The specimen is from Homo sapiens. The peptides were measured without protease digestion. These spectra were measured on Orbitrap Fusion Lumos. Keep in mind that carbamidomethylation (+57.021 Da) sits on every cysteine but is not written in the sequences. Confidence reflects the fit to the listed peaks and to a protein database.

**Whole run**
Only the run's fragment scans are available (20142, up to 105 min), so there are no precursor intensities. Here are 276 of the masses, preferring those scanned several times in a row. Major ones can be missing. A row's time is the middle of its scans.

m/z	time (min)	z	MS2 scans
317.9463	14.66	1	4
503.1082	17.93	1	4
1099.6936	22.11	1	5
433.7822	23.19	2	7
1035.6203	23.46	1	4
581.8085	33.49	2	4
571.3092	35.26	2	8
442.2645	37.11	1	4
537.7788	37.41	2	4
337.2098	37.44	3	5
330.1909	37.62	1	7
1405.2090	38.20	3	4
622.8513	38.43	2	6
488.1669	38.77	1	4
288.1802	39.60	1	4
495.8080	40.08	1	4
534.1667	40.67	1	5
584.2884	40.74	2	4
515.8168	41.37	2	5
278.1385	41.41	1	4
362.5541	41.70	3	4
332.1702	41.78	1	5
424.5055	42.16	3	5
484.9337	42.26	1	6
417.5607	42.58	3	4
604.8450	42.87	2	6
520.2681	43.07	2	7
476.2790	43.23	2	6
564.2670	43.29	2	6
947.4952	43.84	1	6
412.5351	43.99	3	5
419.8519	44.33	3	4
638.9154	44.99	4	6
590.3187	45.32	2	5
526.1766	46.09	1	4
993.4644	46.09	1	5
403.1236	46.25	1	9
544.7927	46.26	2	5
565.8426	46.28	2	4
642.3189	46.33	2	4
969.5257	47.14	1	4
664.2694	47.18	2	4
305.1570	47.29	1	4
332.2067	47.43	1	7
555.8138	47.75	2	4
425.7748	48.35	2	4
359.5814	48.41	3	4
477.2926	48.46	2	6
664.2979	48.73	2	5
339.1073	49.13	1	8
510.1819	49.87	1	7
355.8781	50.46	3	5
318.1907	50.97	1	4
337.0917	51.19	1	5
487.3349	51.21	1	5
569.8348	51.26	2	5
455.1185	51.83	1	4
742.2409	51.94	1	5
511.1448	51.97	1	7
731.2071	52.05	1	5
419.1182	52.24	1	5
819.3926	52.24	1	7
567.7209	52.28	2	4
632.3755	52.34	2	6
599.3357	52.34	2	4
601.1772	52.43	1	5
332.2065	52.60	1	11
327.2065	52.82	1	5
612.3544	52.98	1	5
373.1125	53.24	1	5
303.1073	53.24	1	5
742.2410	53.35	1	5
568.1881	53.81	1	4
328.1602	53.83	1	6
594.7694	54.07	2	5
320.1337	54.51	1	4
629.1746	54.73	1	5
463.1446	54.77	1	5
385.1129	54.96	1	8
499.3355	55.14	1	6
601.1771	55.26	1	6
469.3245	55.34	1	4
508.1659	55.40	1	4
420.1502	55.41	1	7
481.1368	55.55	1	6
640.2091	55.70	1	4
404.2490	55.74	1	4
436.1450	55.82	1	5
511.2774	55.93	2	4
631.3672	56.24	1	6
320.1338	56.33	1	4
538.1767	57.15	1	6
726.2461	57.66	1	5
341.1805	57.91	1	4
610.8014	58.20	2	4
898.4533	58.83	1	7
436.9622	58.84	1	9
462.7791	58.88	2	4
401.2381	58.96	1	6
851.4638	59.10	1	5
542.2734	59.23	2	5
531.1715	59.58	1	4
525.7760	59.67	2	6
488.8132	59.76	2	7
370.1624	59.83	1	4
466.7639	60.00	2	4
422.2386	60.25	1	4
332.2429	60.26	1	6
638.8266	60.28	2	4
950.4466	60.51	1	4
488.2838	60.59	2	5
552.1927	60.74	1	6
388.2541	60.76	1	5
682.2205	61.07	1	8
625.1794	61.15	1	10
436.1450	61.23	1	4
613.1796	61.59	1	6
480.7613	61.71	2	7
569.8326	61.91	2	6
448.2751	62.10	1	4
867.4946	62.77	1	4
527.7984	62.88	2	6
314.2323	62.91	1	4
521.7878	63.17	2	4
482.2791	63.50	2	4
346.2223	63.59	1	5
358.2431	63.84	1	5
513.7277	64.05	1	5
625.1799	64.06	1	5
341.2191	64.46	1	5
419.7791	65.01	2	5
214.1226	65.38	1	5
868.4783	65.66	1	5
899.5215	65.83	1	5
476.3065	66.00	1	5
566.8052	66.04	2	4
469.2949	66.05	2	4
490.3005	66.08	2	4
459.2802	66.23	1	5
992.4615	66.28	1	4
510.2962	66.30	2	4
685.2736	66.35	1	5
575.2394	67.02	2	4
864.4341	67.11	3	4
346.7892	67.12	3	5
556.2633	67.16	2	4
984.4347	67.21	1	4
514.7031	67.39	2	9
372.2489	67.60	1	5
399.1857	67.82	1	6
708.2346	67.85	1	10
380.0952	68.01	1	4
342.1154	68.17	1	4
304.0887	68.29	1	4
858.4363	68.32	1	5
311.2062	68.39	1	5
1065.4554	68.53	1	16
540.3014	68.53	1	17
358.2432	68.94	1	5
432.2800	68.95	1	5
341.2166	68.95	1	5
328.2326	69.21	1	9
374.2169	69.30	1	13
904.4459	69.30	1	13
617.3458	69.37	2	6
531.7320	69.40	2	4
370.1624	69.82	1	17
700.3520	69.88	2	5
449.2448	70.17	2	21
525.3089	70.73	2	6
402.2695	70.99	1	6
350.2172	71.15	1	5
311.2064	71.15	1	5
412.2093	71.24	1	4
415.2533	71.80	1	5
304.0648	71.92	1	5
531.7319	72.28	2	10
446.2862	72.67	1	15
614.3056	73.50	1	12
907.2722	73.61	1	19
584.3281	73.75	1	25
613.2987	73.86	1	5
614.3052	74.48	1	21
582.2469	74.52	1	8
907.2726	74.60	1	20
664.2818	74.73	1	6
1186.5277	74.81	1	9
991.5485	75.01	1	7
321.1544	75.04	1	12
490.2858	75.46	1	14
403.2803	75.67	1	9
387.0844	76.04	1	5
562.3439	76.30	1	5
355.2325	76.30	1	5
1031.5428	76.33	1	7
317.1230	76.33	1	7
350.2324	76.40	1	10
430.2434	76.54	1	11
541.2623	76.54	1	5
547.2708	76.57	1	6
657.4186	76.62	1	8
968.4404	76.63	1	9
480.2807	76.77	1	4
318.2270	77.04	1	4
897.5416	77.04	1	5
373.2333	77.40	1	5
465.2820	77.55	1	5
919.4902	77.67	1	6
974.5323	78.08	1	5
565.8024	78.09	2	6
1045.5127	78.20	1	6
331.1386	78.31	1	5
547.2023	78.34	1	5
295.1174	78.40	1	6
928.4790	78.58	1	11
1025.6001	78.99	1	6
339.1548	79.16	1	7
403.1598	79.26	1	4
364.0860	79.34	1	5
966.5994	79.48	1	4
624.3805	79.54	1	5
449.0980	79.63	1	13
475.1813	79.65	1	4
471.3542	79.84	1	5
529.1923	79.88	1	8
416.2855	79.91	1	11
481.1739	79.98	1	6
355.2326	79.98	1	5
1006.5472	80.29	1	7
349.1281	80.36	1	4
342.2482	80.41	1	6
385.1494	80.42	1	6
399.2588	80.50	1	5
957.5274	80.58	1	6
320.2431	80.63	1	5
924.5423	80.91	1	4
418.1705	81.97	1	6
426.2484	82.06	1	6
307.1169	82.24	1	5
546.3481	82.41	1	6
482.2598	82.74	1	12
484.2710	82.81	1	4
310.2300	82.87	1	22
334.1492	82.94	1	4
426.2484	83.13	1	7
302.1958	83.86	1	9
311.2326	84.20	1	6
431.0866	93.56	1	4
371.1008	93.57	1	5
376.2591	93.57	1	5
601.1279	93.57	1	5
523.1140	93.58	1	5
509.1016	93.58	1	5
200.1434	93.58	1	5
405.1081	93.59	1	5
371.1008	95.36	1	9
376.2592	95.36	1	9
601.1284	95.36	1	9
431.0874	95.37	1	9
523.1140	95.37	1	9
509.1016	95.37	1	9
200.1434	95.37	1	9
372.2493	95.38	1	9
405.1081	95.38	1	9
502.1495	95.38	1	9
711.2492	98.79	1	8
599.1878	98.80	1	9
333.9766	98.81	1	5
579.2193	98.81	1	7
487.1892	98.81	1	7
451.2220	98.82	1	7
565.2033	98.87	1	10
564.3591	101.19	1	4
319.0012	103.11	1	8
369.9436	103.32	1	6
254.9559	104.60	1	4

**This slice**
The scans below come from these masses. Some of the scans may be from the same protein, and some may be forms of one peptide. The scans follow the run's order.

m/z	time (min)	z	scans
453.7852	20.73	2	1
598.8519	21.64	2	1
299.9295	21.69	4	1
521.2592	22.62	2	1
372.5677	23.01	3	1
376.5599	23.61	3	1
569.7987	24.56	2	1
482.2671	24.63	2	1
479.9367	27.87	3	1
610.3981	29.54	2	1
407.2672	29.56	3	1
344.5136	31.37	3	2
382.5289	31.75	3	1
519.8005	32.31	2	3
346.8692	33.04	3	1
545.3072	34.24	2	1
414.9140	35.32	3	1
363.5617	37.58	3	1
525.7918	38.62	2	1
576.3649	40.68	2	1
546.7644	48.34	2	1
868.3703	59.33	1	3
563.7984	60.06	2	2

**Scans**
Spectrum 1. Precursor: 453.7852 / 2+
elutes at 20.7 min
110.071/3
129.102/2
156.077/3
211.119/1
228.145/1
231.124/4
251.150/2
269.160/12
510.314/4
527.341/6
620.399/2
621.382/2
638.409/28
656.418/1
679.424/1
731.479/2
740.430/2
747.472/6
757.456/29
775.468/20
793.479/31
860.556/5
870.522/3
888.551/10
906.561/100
Peak assignments:
* 269.160 = y2 +HL
* 679.424 = y6
* 228.145 = b2 +AR
* 510.314 = b5 +GPK
* 638.409 = b6 +K
* 775.468 = b7 +H
* 251.150 = y2-H2O
* 211.119 = b2-NH3
* 620.399 = b6-H2O
* 621.382 = b6-NH3
* 757.456 = b7-H2O
* 747.472 = a7
* 906.561 = precursor
* 110.071 = immonium H
Putative peptide: ARGPKKHL
Probability correct: 0.99
Also possible: none
Source protein: Small ribosomal subunit protein eS4, X isoform (RPS4X, P62701) (or a close relative)

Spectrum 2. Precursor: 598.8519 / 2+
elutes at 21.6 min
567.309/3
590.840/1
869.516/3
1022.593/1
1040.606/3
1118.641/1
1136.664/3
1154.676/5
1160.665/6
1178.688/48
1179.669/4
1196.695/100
Peak assignments:
* 869.516 = y6
* 1022.593 = b8
* 1196.695 = precursor
Putative peptide: IVDERRRPR
Probability correct: 0.90
Also possible: none
Source protein: E3 ubiquitin-protein ligase RNF4 (RNF4, P78317)

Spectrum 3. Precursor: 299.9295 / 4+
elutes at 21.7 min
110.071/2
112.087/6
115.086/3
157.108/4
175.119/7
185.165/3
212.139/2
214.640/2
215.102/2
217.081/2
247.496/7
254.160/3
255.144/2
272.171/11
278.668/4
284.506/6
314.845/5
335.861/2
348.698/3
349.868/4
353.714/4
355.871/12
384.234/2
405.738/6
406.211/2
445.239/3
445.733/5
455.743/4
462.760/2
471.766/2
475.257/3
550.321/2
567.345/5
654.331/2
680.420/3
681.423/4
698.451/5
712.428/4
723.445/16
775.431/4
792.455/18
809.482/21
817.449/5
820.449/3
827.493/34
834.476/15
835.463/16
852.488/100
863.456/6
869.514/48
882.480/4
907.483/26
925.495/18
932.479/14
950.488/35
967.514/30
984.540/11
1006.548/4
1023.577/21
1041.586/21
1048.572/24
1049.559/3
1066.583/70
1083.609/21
Peak assignments:
* 175.119 = y1 +R
* 272.171 = y2 +P
* 214.640 = y3^2 +R
* 247.496 = y5^3 +RR
* 869.514 = y6 +E
* 984.540 = y7 +D
* 1083.609 = y8 +V
* 157.108 = y1-H2O
* 254.160 = y2-H2O
* 255.144 = y2-NH3
* 567.345 = y4-NH3
* 723.445 = y5-NH3
* 852.488 = y6-NH3
* 967.514 = y7-NH3
* 1066.583 = y8-NH3
* 185.165 = a2
* 215.102 = int. VD
* 112.087 = immonium R-NH3
Putative peptide: IVDERRRPR
Probability correct: 0.99
Also possible: none
Source protein: E3 ubiquitin-protein ligase RNF4 (RNF4, P78317)

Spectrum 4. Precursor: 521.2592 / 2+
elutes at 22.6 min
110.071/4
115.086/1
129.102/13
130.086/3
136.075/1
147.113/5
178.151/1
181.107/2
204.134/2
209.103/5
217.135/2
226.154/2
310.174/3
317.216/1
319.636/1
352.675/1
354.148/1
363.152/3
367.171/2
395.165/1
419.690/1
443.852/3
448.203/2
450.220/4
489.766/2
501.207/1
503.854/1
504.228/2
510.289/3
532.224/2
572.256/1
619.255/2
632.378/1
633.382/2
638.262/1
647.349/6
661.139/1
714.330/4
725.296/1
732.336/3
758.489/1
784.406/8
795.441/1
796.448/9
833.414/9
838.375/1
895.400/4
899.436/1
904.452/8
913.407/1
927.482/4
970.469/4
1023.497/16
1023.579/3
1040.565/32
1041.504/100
Peak assignments:
* 147.113 = y1 +K
* 310.174 = y2 +Y
* 510.289 = y4 +SL
* 647.349 = y5 +H
* 784.406 = y6 +H
* 899.436 = y7 +D
* 450.220 = y7^2
* 970.469 = y8 +A
* 395.165 = b4
* 532.224 = b5 +H
* 619.255 = b6 +S
* 732.336 = b7 +L
* 895.400 = b8 +Y
* 448.203 = b8^2
* 129.102 = y1-H2O
* 130.086 = y1-NH3
* 714.330 = b7-H2O
* 115.086 = a2
* 367.171 = a4
* 504.228 = a5
* 1041.504 = precursor
* 110.071 = immonium H
* 136.075 = immonium Y
Putative peptide: AADHHSLYK
Probability correct: 0.99
Also possible: none
Source protein: Transcription factor SOX-4 (SOX4, Q06945)

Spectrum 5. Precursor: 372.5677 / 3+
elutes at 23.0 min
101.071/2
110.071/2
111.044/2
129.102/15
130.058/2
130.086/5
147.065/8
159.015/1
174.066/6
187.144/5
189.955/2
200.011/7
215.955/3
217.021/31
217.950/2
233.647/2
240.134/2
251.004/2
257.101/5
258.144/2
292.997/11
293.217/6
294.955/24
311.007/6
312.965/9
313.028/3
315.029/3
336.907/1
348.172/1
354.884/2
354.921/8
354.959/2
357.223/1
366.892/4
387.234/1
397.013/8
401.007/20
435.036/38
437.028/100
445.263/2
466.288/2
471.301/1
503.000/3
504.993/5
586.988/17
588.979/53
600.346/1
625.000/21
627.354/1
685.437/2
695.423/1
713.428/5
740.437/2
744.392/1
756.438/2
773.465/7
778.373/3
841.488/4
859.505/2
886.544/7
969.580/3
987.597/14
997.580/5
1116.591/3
Peak assignments:
* 773.465 = y6
* 387.234 = y6^2
* 886.544 = y7 +L
* 987.597 = y8 +T
* 471.301 = b4
* 969.580 = b8
* 129.102 = y1-H2O
* 130.086 = y1-NH3
* 258.144 = y2-NH3
* 756.438 = y6-NH3
* 366.892 = precursor-NH3^3
* 101.071 = immonium Q
Putative peptide: KTLQRTLQK
Probability correct: 0.90
Also possible: none
Source protein: U4/U6 small nuclear ribonucleoprotein Prp31 (PRPF31, Q8WWY3)

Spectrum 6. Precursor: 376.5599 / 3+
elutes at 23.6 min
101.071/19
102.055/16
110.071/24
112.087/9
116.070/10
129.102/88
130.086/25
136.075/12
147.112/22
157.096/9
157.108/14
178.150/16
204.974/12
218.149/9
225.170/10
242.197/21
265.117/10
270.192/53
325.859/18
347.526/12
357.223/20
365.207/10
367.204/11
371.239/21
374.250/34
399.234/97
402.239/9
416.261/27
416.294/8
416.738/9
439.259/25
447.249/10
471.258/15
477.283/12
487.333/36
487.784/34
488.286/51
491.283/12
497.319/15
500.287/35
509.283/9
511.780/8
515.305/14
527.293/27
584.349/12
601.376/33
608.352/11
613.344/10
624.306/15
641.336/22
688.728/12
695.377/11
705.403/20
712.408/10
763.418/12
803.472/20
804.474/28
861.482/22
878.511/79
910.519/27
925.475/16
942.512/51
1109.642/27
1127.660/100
Peak assignments:
* 147.112 = y1 +K
* 218.149 = y2 +A
* 374.250 = y3 +R
* 487.333 = y4 +I
* 601.376 = y5 +N
* 270.192 = b2 +RI
* 399.234 = b3 +E
* 527.293 = b4 +Q
* 641.336 = b5 +N
* 910.519 = b7 +IR
* 491.283 = b8^2 +A
* 129.102 = y1-H2O
* 130.086 = y1-NH3
* 357.223 = y3-NH3
* 584.349 = y5-NH3
* 712.408 = y6-NH3
* 477.283 = y8-H2O^2
* 509.283 = b4-H2O
* 624.306 = b5-NH3
* 447.249 = b7-NH3^2
* 242.197 = a2
* 371.239 = a3
* 613.344 = a5
* 1127.660 = precursor
* 101.071 = immonium Q
* 102.055 = immonium E
* 112.087 = immonium R-NH3
Putative peptide: RIEQNIRAK
Probability correct: 0.99
Also possible: none
Source protein: Cytochrome P450 26A1 (CYP26A1, O43174)

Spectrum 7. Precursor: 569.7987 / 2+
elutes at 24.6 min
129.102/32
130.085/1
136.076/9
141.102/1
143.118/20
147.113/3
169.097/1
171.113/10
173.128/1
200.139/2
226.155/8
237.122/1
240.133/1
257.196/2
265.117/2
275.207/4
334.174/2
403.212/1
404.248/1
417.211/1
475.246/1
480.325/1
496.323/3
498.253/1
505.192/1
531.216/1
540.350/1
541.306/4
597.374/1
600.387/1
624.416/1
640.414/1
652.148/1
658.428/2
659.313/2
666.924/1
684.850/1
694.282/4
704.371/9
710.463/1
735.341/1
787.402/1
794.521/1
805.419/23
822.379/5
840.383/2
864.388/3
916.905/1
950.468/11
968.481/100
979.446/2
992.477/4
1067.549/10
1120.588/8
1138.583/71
Peak assignments:
* 147.113 = y1 +K
* 275.207 = y2 +K
* 404.248 = y3 +E
* 541.306 = y4 +H
* 704.371 = y5 +Y
* 805.419 = y6 +T
* 403.212 = y6^2
* 968.481 = y7 +Y
* 1067.549 = y8 +V
* 171.113 = b2 +AV
* 334.174 = b3 +Y
* 735.341 = b6 +TYH
* 864.388 = b7 +E
* 992.477 = b8 +K
* 129.102 = y1-H2O
* 130.085 = y1-NH3
* 257.196 = y2-H2O
* 787.402 = y6-H2O
* 950.468 = y7-H2O
* 417.211 = b4-H2O
* 143.118 = a2
* 1138.583 = precursor
* 237.122 = int. YT-CO
* 265.117 = int. YT
* 531.216 = int. TYHE
* 136.076 = immonium Y
Putative peptide: AVYTYHEKK
Probability correct: 0.99
Also possible: none
Source protein: Nitric oxide synthase-interacting protein (NOSIP, Q9Y314)

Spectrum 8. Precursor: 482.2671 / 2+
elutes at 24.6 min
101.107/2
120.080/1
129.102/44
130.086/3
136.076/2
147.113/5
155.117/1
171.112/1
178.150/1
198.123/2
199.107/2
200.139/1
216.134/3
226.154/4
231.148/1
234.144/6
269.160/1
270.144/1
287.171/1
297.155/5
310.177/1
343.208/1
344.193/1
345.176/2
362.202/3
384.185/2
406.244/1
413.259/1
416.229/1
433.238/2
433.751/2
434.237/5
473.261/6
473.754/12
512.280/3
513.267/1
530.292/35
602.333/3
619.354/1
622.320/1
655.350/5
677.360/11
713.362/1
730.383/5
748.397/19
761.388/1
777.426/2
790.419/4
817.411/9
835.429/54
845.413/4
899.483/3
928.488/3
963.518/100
Peak assignments:
* 147.113 = y1 +K
* 234.144 = y2 +S
* 362.202 = y3 +Q
* 433.238 = y4 +A
* 530.292 = y5 +P
* 677.360 = y6 +F
* 748.397 = y7 +A
* 835.429 = y8 +S
* 216.134 = b2 +KS
* 287.171 = b3 +A
* 434.237 = b4 +F
* 602.333 = b6 +PA
* 730.383 = b7 +Q
* 817.411 = b8 +S
* 129.102 = y1-H2O
* 130.086 = y1-NH3
* 344.193 = y3-H2O
* 345.176 = y3-NH3
* 512.280 = y5-H2O
* 513.267 = y5-NH3
* 198.123 = b2-H2O
* 199.107 = b2-NH3
* 269.160 = b3-H2O
* 270.144 = b3-NH3
* 416.229 = b4-H2O
* 713.362 = b7-NH3
* 101.107 = a1
* 406.244 = a4
* 473.261 = precursor-H2O^2
* 473.754 = precursor-NH3^2
* 963.518 = precursor
* 297.155 = int. PAQ
* 384.185 = int. PAQS
* 120.080 = immonium F
Putative peptide: KSAFPAQSK
Probability correct: 0.99
Also possible: none
Source protein: Zinc finger protein 217 (ZNF217, O75362)

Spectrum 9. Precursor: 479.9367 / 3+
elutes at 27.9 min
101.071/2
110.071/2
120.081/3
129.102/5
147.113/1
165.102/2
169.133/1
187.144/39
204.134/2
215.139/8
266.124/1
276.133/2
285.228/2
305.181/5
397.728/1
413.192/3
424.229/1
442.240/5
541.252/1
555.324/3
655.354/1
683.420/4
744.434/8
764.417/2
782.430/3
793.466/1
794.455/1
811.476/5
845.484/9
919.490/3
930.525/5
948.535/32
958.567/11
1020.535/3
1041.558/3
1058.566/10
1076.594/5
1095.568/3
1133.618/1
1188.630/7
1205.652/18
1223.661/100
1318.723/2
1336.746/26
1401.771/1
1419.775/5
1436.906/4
Peak assignments:
* 147.113 = y1 +K
* 204.134 = y2 +G
* 305.181 = y3 +T
* 442.240 = y4 +H
* 555.324 = y5 +I
* 683.420 = y6 +K
* 811.476 = y7 +Q
* 948.535 = y8 +H
* 1076.594 = y9 +Q
* 1223.661 = y10 +F
* 1336.746 = y11 +L
* 215.139 = b2 +TL
* 1133.618 = b9
* 129.102 = y1-H2O
* 424.229 = y4-H2O
* 793.466 = y7-H2O
* 794.455 = y7-NH3
* 397.728 = y7-NH3^2
* 930.525 = y8-H2O
* 1205.652 = y10-H2O
* 1318.723 = y11-H2O
* 187.144 = a2
* 266.124 = int. QH
* 276.133 = int. FQ
* 413.192 = int. FQH
* 541.252 = int. FQHQ
* 101.071 = immonium Q
* 110.071 = immonium H
* 120.081 = immonium F
Putative peptide: TLFQHQKIHTGK
Probability correct: 0.99
Also possible: none
Source protein: Zinc finger protein 22 (ZNF22, P17026)

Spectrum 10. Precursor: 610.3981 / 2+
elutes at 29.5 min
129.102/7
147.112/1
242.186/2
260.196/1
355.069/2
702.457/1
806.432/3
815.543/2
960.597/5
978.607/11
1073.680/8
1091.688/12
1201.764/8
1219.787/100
Peak assignments:
* 147.112 = y1 +K
* 260.196 = y2 +L
* 702.457 = y6
* 815.543 = y7 +L
* 978.607 = y8 +Y
* 1091.688 = y9 +L
* 242.186 = b2 +KL
* 960.597 = b8
* 1073.680 = b9 +L
* 129.102 = y1-H2O
* 1219.787 = precursor
Putative peptide: KLYLSRAKLK
Probability correct: 0.99
Also possible: none
Source protein: Calcium release-activated calcium channel protein 1 (ORAI1, Q96D31) (or a close relative)

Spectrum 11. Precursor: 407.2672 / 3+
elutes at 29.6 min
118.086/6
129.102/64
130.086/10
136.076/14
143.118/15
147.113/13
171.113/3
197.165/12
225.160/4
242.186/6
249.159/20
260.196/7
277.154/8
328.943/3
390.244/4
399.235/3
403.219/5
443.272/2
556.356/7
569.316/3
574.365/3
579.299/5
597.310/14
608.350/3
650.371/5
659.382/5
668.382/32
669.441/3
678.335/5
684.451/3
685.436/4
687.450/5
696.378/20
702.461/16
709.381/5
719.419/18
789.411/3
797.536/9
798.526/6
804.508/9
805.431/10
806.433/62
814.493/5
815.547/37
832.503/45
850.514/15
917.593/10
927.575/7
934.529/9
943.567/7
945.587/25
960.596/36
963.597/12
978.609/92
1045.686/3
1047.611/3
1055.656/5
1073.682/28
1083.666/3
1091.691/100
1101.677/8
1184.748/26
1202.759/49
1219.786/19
The same neutral mass as scan 10, at another charge and at about the same time. Shared peaks include scan 10's b8, b9, y1, y2, y6, y7, y8 and y9.
Peak assignments:
* 147.113 = y1 +K
* 260.196 = y2 +L
* 702.461 = y6
* 815.547 = y7 +L
* 978.609 = y8 +Y
* 1091.691 = y9 +L
* 242.186 = b2 +KL
* 832.503 = b7
* 960.596 = b8 +K
* 1073.682 = b9 +L
* 129.102 = y1-H2O
* 130.086 = y1-NH3
* 684.451 = y6-H2O
* 685.436 = y6-NH3
* 797.536 = y7-H2O
* 798.526 = y7-NH3
* 225.160 = b2-NH3
* 814.493 = b7-H2O
* 943.567 = b8-NH3
* 804.508 = a7
* 1045.686 = a9
* 1219.786 = precursor
* 249.159 = int. LY-CO
* 277.154 = int. LY
* 443.272 = int. SRAK
* 136.076 = immonium Y
Putative peptide: KLYLSRAKLK
Probability correct: 0.99
Also possible: none
Source protein: Calcium release-activated calcium channel protein 1 (ORAI1, Q96D31) (or a close relative)

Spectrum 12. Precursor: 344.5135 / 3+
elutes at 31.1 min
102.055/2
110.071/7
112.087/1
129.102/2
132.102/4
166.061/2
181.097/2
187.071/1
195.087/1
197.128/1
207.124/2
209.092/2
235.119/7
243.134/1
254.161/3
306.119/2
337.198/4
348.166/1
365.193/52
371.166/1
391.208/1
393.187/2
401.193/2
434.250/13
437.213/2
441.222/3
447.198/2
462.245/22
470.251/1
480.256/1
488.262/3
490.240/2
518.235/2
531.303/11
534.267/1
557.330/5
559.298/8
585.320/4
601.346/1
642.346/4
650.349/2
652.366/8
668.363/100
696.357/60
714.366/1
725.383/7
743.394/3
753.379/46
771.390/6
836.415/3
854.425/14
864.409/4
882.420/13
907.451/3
Peak assignments:
* 132.102 = y1 +L
* 480.256 = b4
* 714.366 = b6 +PH
* 771.390 = b7 +G
* 243.134 = y2-H2O
* 437.213 = y4-H2O
* 534.267 = y5-H2O
* 209.092 = b2-H2O
* 365.193 = b3-H2O
* 462.245 = b4-H2O
* 559.298 = b5-H2O
* 696.357 = b6-H2O
* 753.379 = b7-H2O
* 882.420 = b8-H2O
* 102.055 = a1
* 743.394 = a7
* 187.071 = int. GE
* 195.087 = int. HG
* 207.124 = int. PH-CO
* 235.119 = int. PH
* 254.161 = int. PR
* 518.235 = int. PPHGE
* 642.346 = int. PRPPHG
* 110.071 = immonium H
* 112.087 = immonium R-NH3
Putative peptide: EPRPPHGEL
Probability correct: 0.99
Also possible: none
Source protein: Thymidylate synthase (TYMS, P04818)

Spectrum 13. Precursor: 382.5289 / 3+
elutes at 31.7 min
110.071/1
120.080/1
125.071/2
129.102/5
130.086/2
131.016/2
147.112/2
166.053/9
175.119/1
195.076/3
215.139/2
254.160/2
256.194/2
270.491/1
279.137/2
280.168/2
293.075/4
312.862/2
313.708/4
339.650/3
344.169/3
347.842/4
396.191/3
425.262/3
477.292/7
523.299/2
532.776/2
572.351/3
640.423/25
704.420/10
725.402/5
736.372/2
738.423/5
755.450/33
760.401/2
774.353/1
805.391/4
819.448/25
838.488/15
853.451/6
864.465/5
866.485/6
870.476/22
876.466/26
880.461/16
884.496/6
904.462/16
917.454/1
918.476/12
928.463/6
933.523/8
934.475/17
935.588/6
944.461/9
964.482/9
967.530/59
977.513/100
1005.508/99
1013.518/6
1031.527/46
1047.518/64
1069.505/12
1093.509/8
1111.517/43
Peak assignments:
* 166.053 = y1 +M[+15.9949]
* 279.137 = y2 +I
* 704.420 = y5 +RRI
* 819.448 = y6 +D
* 934.475 = y7 +D
* 1031.527 = y8 +P
* 215.139 = y2-CH4SO
* 640.423 = y5-CH4SO
* 755.450 = y6-CH4SO
* 870.476 = y7-CH4SO
* 917.454 = y7-NH3
* 967.530 = y8-CH4SO
* 1013.518 = y8-H2O
* 195.076 = b2-NH3
Putative peptide: NPDDRRIIM[+15.9949]
Probability correct: 0.90
Also possible: none
Source protein: Thymidylate synthase (TYMS, P04818)

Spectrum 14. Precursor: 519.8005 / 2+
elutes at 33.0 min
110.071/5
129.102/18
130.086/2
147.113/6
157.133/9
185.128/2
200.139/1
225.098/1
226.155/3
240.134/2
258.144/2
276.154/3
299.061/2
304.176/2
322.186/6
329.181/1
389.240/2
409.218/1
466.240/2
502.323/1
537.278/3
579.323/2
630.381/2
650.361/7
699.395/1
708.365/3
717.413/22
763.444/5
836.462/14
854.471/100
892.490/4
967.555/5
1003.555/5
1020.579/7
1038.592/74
Peak assignments:
* 147.113 = y1 +K
* 276.154 = y2 +E
* 389.240 = y3 +L
* 502.323 = y4 +L
* 630.381 = y5 +Q
* 717.413 = y6 +S
* 854.471 = y7 +H
* 967.555 = y8 +I
* 185.128 = b2 +AI
* 322.186 = b3 +H
* 409.218 = b4 +S
* 537.278 = b5 +Q
* 650.361 = b6 +L
* 763.444 = b7 +L
* 892.490 = b8 +E
* 129.102 = y1-H2O
* 130.086 = y1-NH3
* 258.144 = y2-H2O
* 836.462 = y7-H2O
* 304.176 = b3-H2O
* 157.133 = a2
* 1038.592 = precursor
* 225.098 = int. HS
* 329.181 = int. SQL
* 466.240 = int. IHSQ
* 110.071 = immonium H
Putative peptide: AIHSQLLEK
Probability correct: 0.99
Also possible: none
Source protein: Prefoldin subunit 1 (PFDN1, O60925)

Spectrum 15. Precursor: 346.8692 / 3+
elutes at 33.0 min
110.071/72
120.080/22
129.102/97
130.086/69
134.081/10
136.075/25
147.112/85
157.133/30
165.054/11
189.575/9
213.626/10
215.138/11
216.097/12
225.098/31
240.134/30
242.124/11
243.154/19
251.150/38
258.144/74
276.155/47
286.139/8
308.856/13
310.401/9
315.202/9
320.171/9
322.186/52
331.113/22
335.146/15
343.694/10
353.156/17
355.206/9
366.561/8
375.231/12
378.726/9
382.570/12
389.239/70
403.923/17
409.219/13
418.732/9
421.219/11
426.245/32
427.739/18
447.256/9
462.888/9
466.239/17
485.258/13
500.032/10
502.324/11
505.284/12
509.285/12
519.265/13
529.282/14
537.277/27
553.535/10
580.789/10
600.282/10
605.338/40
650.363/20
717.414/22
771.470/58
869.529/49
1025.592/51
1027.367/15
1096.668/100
The same neutral mass as scan 14, at another charge and at about the same time. Shared peaks include that scan's b4, b5, b6, y1, y2, y3, y4 and y6.
Peak assignments:
* 147.112 = y1 +K
* 276.155 = y2 +E
* 389.239 = y3 +L
* 502.324 = y4 +L
* 717.414 = y6 +SQ
* 427.739 = y7^2 +H
* 322.186 = b3 +AIH
* 409.219 = b4 +S
* 537.277 = b5 +Q
* 650.363 = b6 +L
* 129.102 = y1-H2O
* 130.086 = y1-NH3
* 258.144 = y2-H2O
* 243.154 = y4-NH3^2
* 418.732 = y7-H2O^2
* 519.265 = b5-H2O
* 157.133 = a2
* 509.285 = a5
* 335.146 = int. HSQ-H2O
* 353.156 = int. HSQ
* 466.239 = int. IHSQ
* 110.071 = immonium H
Putative peptide: AIHSQLLEK
Probability correct: 0.99
Also possible: none
Source protein: Prefoldin subunit 1 (PFDN1, O60925)

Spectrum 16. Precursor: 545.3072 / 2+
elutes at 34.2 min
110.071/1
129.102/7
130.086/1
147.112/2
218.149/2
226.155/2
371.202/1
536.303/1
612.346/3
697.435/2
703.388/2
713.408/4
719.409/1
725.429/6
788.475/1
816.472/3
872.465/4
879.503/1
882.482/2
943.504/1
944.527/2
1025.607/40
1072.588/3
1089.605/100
Peak assignments:
* 147.112 = y1 +K
* 218.149 = y2 +A
* 719.409 = y6
* 371.202 = b3 +RVD
* 612.346 = b5 +QI
* 725.429 = b6 +I
* 872.465 = b7 +M[+15.9949]
* 943.504 = b8 +A
* 129.102 = y1-H2O
* 130.086 = y1-NH3
* 879.503 = b8-CH4SO
* 697.435 = a6
* 536.303 = precursor-H2O^2
* 1089.605 = precursor
Putative peptide: RVDQIIM[+15.9949]AK
Probability correct: 0.90
Also possible: none
Source protein: T-complex protein 1 subunit theta (CCT8, P50990)

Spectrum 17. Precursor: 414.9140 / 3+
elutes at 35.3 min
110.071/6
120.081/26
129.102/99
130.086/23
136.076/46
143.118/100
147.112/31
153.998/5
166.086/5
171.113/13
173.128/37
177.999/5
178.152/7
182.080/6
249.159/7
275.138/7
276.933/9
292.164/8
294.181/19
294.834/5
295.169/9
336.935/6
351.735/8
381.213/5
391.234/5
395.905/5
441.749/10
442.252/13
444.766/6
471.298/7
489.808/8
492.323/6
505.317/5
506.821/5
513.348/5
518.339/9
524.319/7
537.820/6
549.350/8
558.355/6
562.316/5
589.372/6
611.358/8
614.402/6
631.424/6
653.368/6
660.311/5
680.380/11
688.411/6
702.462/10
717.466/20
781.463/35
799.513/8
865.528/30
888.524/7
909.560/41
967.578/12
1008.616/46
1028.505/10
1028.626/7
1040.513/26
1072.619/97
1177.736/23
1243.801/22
Peak assignments:
* 147.112 = y1 +K
* 294.181 = y2 +F
* 653.368 = y5 +M[+15.9949]IV
* 781.463 = y6 +K
* 391.234 = y6^2
* 909.560 = y7 +K
* 1072.619 = y8 +Y
* 395.905 = y9^3 +L
* 171.113 = b2 +GL
* 129.102 = y1-H2O
* 130.086 = y1-NH3
* 589.372 = y5-CH4SO
* 717.466 = y6-CH4SO
* 1008.616 = y8-CH4SO
* 143.118 = a2
* 292.164 = int. YK
* 120.081 = immonium F
* 136.076 = immonium Y
Putative peptide: GLYKKM[+15.9949]IVFK
Probability correct: 0.99
Also possible: none
Source protein: Histone deacetylase 3 (HDAC3, O15379)

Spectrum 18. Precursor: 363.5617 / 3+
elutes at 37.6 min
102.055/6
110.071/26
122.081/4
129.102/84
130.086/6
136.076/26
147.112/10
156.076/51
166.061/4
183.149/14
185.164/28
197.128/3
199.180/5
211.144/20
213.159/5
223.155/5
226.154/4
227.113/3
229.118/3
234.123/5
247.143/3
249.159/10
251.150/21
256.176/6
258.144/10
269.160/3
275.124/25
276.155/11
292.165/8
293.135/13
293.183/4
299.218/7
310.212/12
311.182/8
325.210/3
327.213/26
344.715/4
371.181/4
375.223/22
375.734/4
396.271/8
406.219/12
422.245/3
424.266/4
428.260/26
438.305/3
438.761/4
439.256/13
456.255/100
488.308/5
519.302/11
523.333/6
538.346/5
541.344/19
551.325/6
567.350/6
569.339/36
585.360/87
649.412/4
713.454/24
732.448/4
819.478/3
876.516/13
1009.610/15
Peak assignments:
* 147.112 = y1 +K
* 276.155 = y2 +E
* 375.223 = y3 +V
* 488.308 = y4 +I
* 585.360 = y5 +P
* 293.183 = y5^2
* 713.454 = y6 +K
* 876.516 = y7 +Y
* 438.761 = y7^2
* 213.159 = b2 +VI
* 129.102 = y1-H2O
* 130.086 = y1-NH3
* 258.144 = y2-H2O
* 567.350 = y5-H2O
* 185.164 = a2
* 310.212 = int. PIV
* 438.305 = int. KPIV
* 439.256 = int. PIVE
* 102.055 = immonium E
* 136.076 = immonium Y
Putative peptide: VIYKPIVEK
Probability correct: 0.99
Also possible: none
Source protein: N-acetyltransferase ESCO2 (ESCO2, Q56NI9)
Looks chimeric with: RVAELILHH (3+), giving y1 156.076, b2 256.176, y2 293.135, b3 327.213, y3 406.219, b4 456.255, y4 519.302, b5 569.339

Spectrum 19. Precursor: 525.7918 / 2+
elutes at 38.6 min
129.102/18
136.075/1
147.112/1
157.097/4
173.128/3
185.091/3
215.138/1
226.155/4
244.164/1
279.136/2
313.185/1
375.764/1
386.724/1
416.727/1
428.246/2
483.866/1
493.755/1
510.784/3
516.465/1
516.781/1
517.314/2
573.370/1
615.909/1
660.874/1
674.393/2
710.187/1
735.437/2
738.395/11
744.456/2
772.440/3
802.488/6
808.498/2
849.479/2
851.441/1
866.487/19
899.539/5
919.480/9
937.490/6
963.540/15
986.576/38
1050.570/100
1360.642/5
Peak assignments:
* 279.136 = y2 +M[+15.9949]L
* 738.395 = y6
* 866.487 = y7 +K
* 963.540 = y8 +P
* 185.091 = b2 +SP
* 313.185 = b3 +K
* 772.440 = b7
* 386.724 = b7^2
* 919.480 = b8 +M[+15.9949]
* 215.138 = y2-CH4SO
* 674.393 = y6-CH4SO
* 802.488 = y7-CH4SO
* 899.539 = y8-CH4SO
* 157.097 = a2
* 516.781 = precursor-H2O^2
* 1050.570 = precursor
Putative peptide: SPKGRFVM[+15.9949]L
Probability correct: 0.99
Also possible: none
Source protein: F-box only protein 7 (FBXO7, Q9Y3I1)

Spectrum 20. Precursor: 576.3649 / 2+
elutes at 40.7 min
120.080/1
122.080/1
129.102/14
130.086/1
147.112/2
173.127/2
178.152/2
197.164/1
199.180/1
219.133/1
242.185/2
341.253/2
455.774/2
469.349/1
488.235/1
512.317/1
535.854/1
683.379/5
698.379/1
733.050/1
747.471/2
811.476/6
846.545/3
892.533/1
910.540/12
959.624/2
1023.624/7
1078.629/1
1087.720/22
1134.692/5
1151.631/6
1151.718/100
Peak assignments:
* 147.112 = y1 +K
* 683.379 = y5
* 811.476 = y6 +K
* 910.540 = y7 +V
* 455.774 = y7^2
* 1023.624 = y8 +L
* 512.317 = y8^2
* 242.185 = b2 +KL
* 341.253 = b3 +V
* 469.349 = b4 +K
* 892.533 = b7 +YLM[+15.9949]
* 129.102 = y1-H2O
* 130.086 = y1-NH3
* 747.471 = y6-CH4SO
* 846.545 = y7-CH4SO
* 959.624 = y8-CH4SO
* 1151.718 = precursor
Putative peptide: KLVKYLM[+15.9949]IK
Probability correct: 0.75
Also possible: KLVKYLM[+15.9949]LK [0.20]
Source protein: Melanoma-associated antigen D1 (MAGED1, Q9Y5V3) (or a close relative)

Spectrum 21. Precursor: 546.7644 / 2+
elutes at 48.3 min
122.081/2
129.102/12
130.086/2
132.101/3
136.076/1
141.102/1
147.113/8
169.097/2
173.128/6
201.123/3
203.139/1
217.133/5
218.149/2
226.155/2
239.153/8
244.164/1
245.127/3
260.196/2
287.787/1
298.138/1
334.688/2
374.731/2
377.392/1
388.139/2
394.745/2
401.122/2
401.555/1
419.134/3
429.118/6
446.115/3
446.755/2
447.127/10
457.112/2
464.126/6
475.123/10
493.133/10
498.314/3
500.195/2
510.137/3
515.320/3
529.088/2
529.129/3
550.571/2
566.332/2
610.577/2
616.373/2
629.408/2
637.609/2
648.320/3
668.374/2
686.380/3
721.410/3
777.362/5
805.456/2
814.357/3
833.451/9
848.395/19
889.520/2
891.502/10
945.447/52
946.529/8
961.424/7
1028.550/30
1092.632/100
Peak assignments:
* 132.101 = y1 +L
* 203.139 = y2 +A
* 648.320 = y6
* 777.362 = y7 +E
* 848.395 = y8 +A
* 945.447 = y9 +P
* 245.127 = b2 +FP
* 961.424 = b9
* 217.133 = a2
* 298.138 = int. PAE
* 500.195 = int. PAESD
Putative peptide: FPAESDKDAL
Probability correct: 0.95
Also possible: none
Source protein: Calcium-binding and coiled-coil domain-containing protein 1 (CALCOCO1, Q9P1Z2)

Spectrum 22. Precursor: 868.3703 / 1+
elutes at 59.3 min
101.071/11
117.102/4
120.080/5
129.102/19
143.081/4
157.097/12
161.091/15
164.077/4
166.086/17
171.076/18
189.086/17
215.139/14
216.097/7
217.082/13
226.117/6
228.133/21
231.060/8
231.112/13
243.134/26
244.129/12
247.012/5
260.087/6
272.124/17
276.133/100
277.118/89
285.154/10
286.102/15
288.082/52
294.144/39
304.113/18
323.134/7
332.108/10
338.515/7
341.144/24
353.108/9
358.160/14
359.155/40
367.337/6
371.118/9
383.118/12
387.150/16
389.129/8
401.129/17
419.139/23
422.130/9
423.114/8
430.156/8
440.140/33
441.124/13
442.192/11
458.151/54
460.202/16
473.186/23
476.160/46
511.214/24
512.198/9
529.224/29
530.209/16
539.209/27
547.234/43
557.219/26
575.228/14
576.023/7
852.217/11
Peak assignments:
* 166.086 = y1 +F
* 294.144 = y2 +Q
* 189.086 = b2 +ST
* 304.113 = b3 +D
* 419.139 = b4 +D
* 476.160 = b5 +G
* 575.228 = b6 +V
* 276.133 = y2-H2O
* 401.129 = b4-H2O
* 458.151 = b5-H2O
* 557.219 = b6-H2O
* 161.091 = a2
* 547.234 = a6
* 272.124 = int. DGV
* 285.154 = int. GVQ
* 288.082 = int. DDG
* 332.108 = int. TDD
* 387.150 = int. DDGV
* 389.129 = int. TDDG
* 101.071 = immonium Q
* 120.080 = immonium F
Putative peptide: STDDGVQF
Probability correct: 0.99
Also possible: none
Source protein: 116 kDa U5 small nuclear ribonucleoprotein component (EFTUD2, Q15029)

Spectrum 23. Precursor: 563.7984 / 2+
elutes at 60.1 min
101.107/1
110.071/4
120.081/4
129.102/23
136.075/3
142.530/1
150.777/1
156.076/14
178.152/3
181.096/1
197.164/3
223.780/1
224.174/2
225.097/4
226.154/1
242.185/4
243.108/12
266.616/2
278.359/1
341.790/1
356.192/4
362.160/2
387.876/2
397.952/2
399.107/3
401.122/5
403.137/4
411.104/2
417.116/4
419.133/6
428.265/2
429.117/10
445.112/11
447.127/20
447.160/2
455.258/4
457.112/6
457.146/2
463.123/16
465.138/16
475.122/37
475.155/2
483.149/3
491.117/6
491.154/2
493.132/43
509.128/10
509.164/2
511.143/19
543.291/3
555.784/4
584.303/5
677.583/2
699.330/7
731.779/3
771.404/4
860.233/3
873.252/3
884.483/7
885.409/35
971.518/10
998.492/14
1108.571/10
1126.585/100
Peak assignments:
* 156.076 = y1 +H
* 243.108 = y2 +S
* 356.192 = y3 +L
* 455.258 = y4 +V
* 584.303 = y5 +E
* 699.330 = y6 +D
* 885.409 = y7 +W
* 998.492 = y8 +L
* 242.185 = b2 +KL
* 428.265 = b3 +W
* 543.291 = b4 +D
* 771.404 = b6 +EV
* 884.483 = b7 +L
* 971.518 = b8 +S
* 225.097 = y2-H2O
* 224.174 = b2-H2O
* 101.107 = a1
* 1126.585 = precursor
* 110.071 = immonium H
Putative peptide: KLWDEVLSH
Probability correct: 0.99
Also possible: none
Source protein: E3 ubiquitin-protein ligase UHRF2 (UHRF2, Q96PU4)

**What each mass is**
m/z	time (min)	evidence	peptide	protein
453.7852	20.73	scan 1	ARGPKKHL	RPS4X (or a close relative)
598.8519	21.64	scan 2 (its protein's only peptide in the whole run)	IVDERRRPR	RNF4 (rests on one peptide)
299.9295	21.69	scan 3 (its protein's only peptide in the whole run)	IVDERRRPR	RNF4 (rests on one peptide)
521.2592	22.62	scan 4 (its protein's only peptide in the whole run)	AADHHSLYK	SOX4 (rests on one peptide)
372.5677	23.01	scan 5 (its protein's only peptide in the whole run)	KTLQRTLQK	PRPF31 (rests on one peptide)
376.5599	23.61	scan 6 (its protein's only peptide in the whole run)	RIEQNIRAK	CYP26A1 (rests on one peptide)
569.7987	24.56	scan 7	AVYTYHEKK	NOSIP
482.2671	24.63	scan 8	KSAFPAQSK	ZNF217
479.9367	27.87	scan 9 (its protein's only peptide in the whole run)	TLFQHQKIHTGK	ZNF22 (rests on one peptide)
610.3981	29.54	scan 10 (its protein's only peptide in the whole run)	KLYLSRAKLK	ORAI1 (or a close relative) (rests on one peptide)
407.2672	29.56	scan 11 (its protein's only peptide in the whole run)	KLYLSRAKLK	ORAI1 (or a close relative) (rests on one peptide)
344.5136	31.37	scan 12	EPRPPHGEL	TYMS
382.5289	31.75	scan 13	NPDDRRIIM[+15.9949]	TYMS
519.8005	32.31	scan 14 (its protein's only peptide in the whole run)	AIHSQLLEK	PFDN1 (rests on one peptide)
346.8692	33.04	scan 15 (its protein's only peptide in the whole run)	AIHSQLLEK	PFDN1 (rests on one peptide)
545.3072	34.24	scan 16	RVDQIIM[+15.9949]AK	CCT8
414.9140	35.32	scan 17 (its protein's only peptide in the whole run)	GLYKKM[+15.9949]IVFK	HDAC3 (rests on one peptide)
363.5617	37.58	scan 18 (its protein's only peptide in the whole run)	VIYKPIVEK	ESCO2 (rests on one peptide)
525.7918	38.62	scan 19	SPKGRFVM[+15.9949]L	FBXO7
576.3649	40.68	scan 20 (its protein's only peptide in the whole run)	KLVKYLM[+15.9949]IK (I or L uncertain)	MAGED1 (or a close relative) (rests on one peptide)
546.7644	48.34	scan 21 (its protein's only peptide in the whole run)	FPAESDKDAL	CALCOCO1 (rests on one peptide)
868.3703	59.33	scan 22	STDDGVQF	EFTUD2
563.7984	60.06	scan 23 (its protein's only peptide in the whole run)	KLWDEVLSH	UHRF2 (rests on one peptide)

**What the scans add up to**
- Scans 12 and 13: 2 peptides of Thymidylate synthase (TYMS, P04818). These scans cover residues 23-31 and 171-179 of its 313 residues.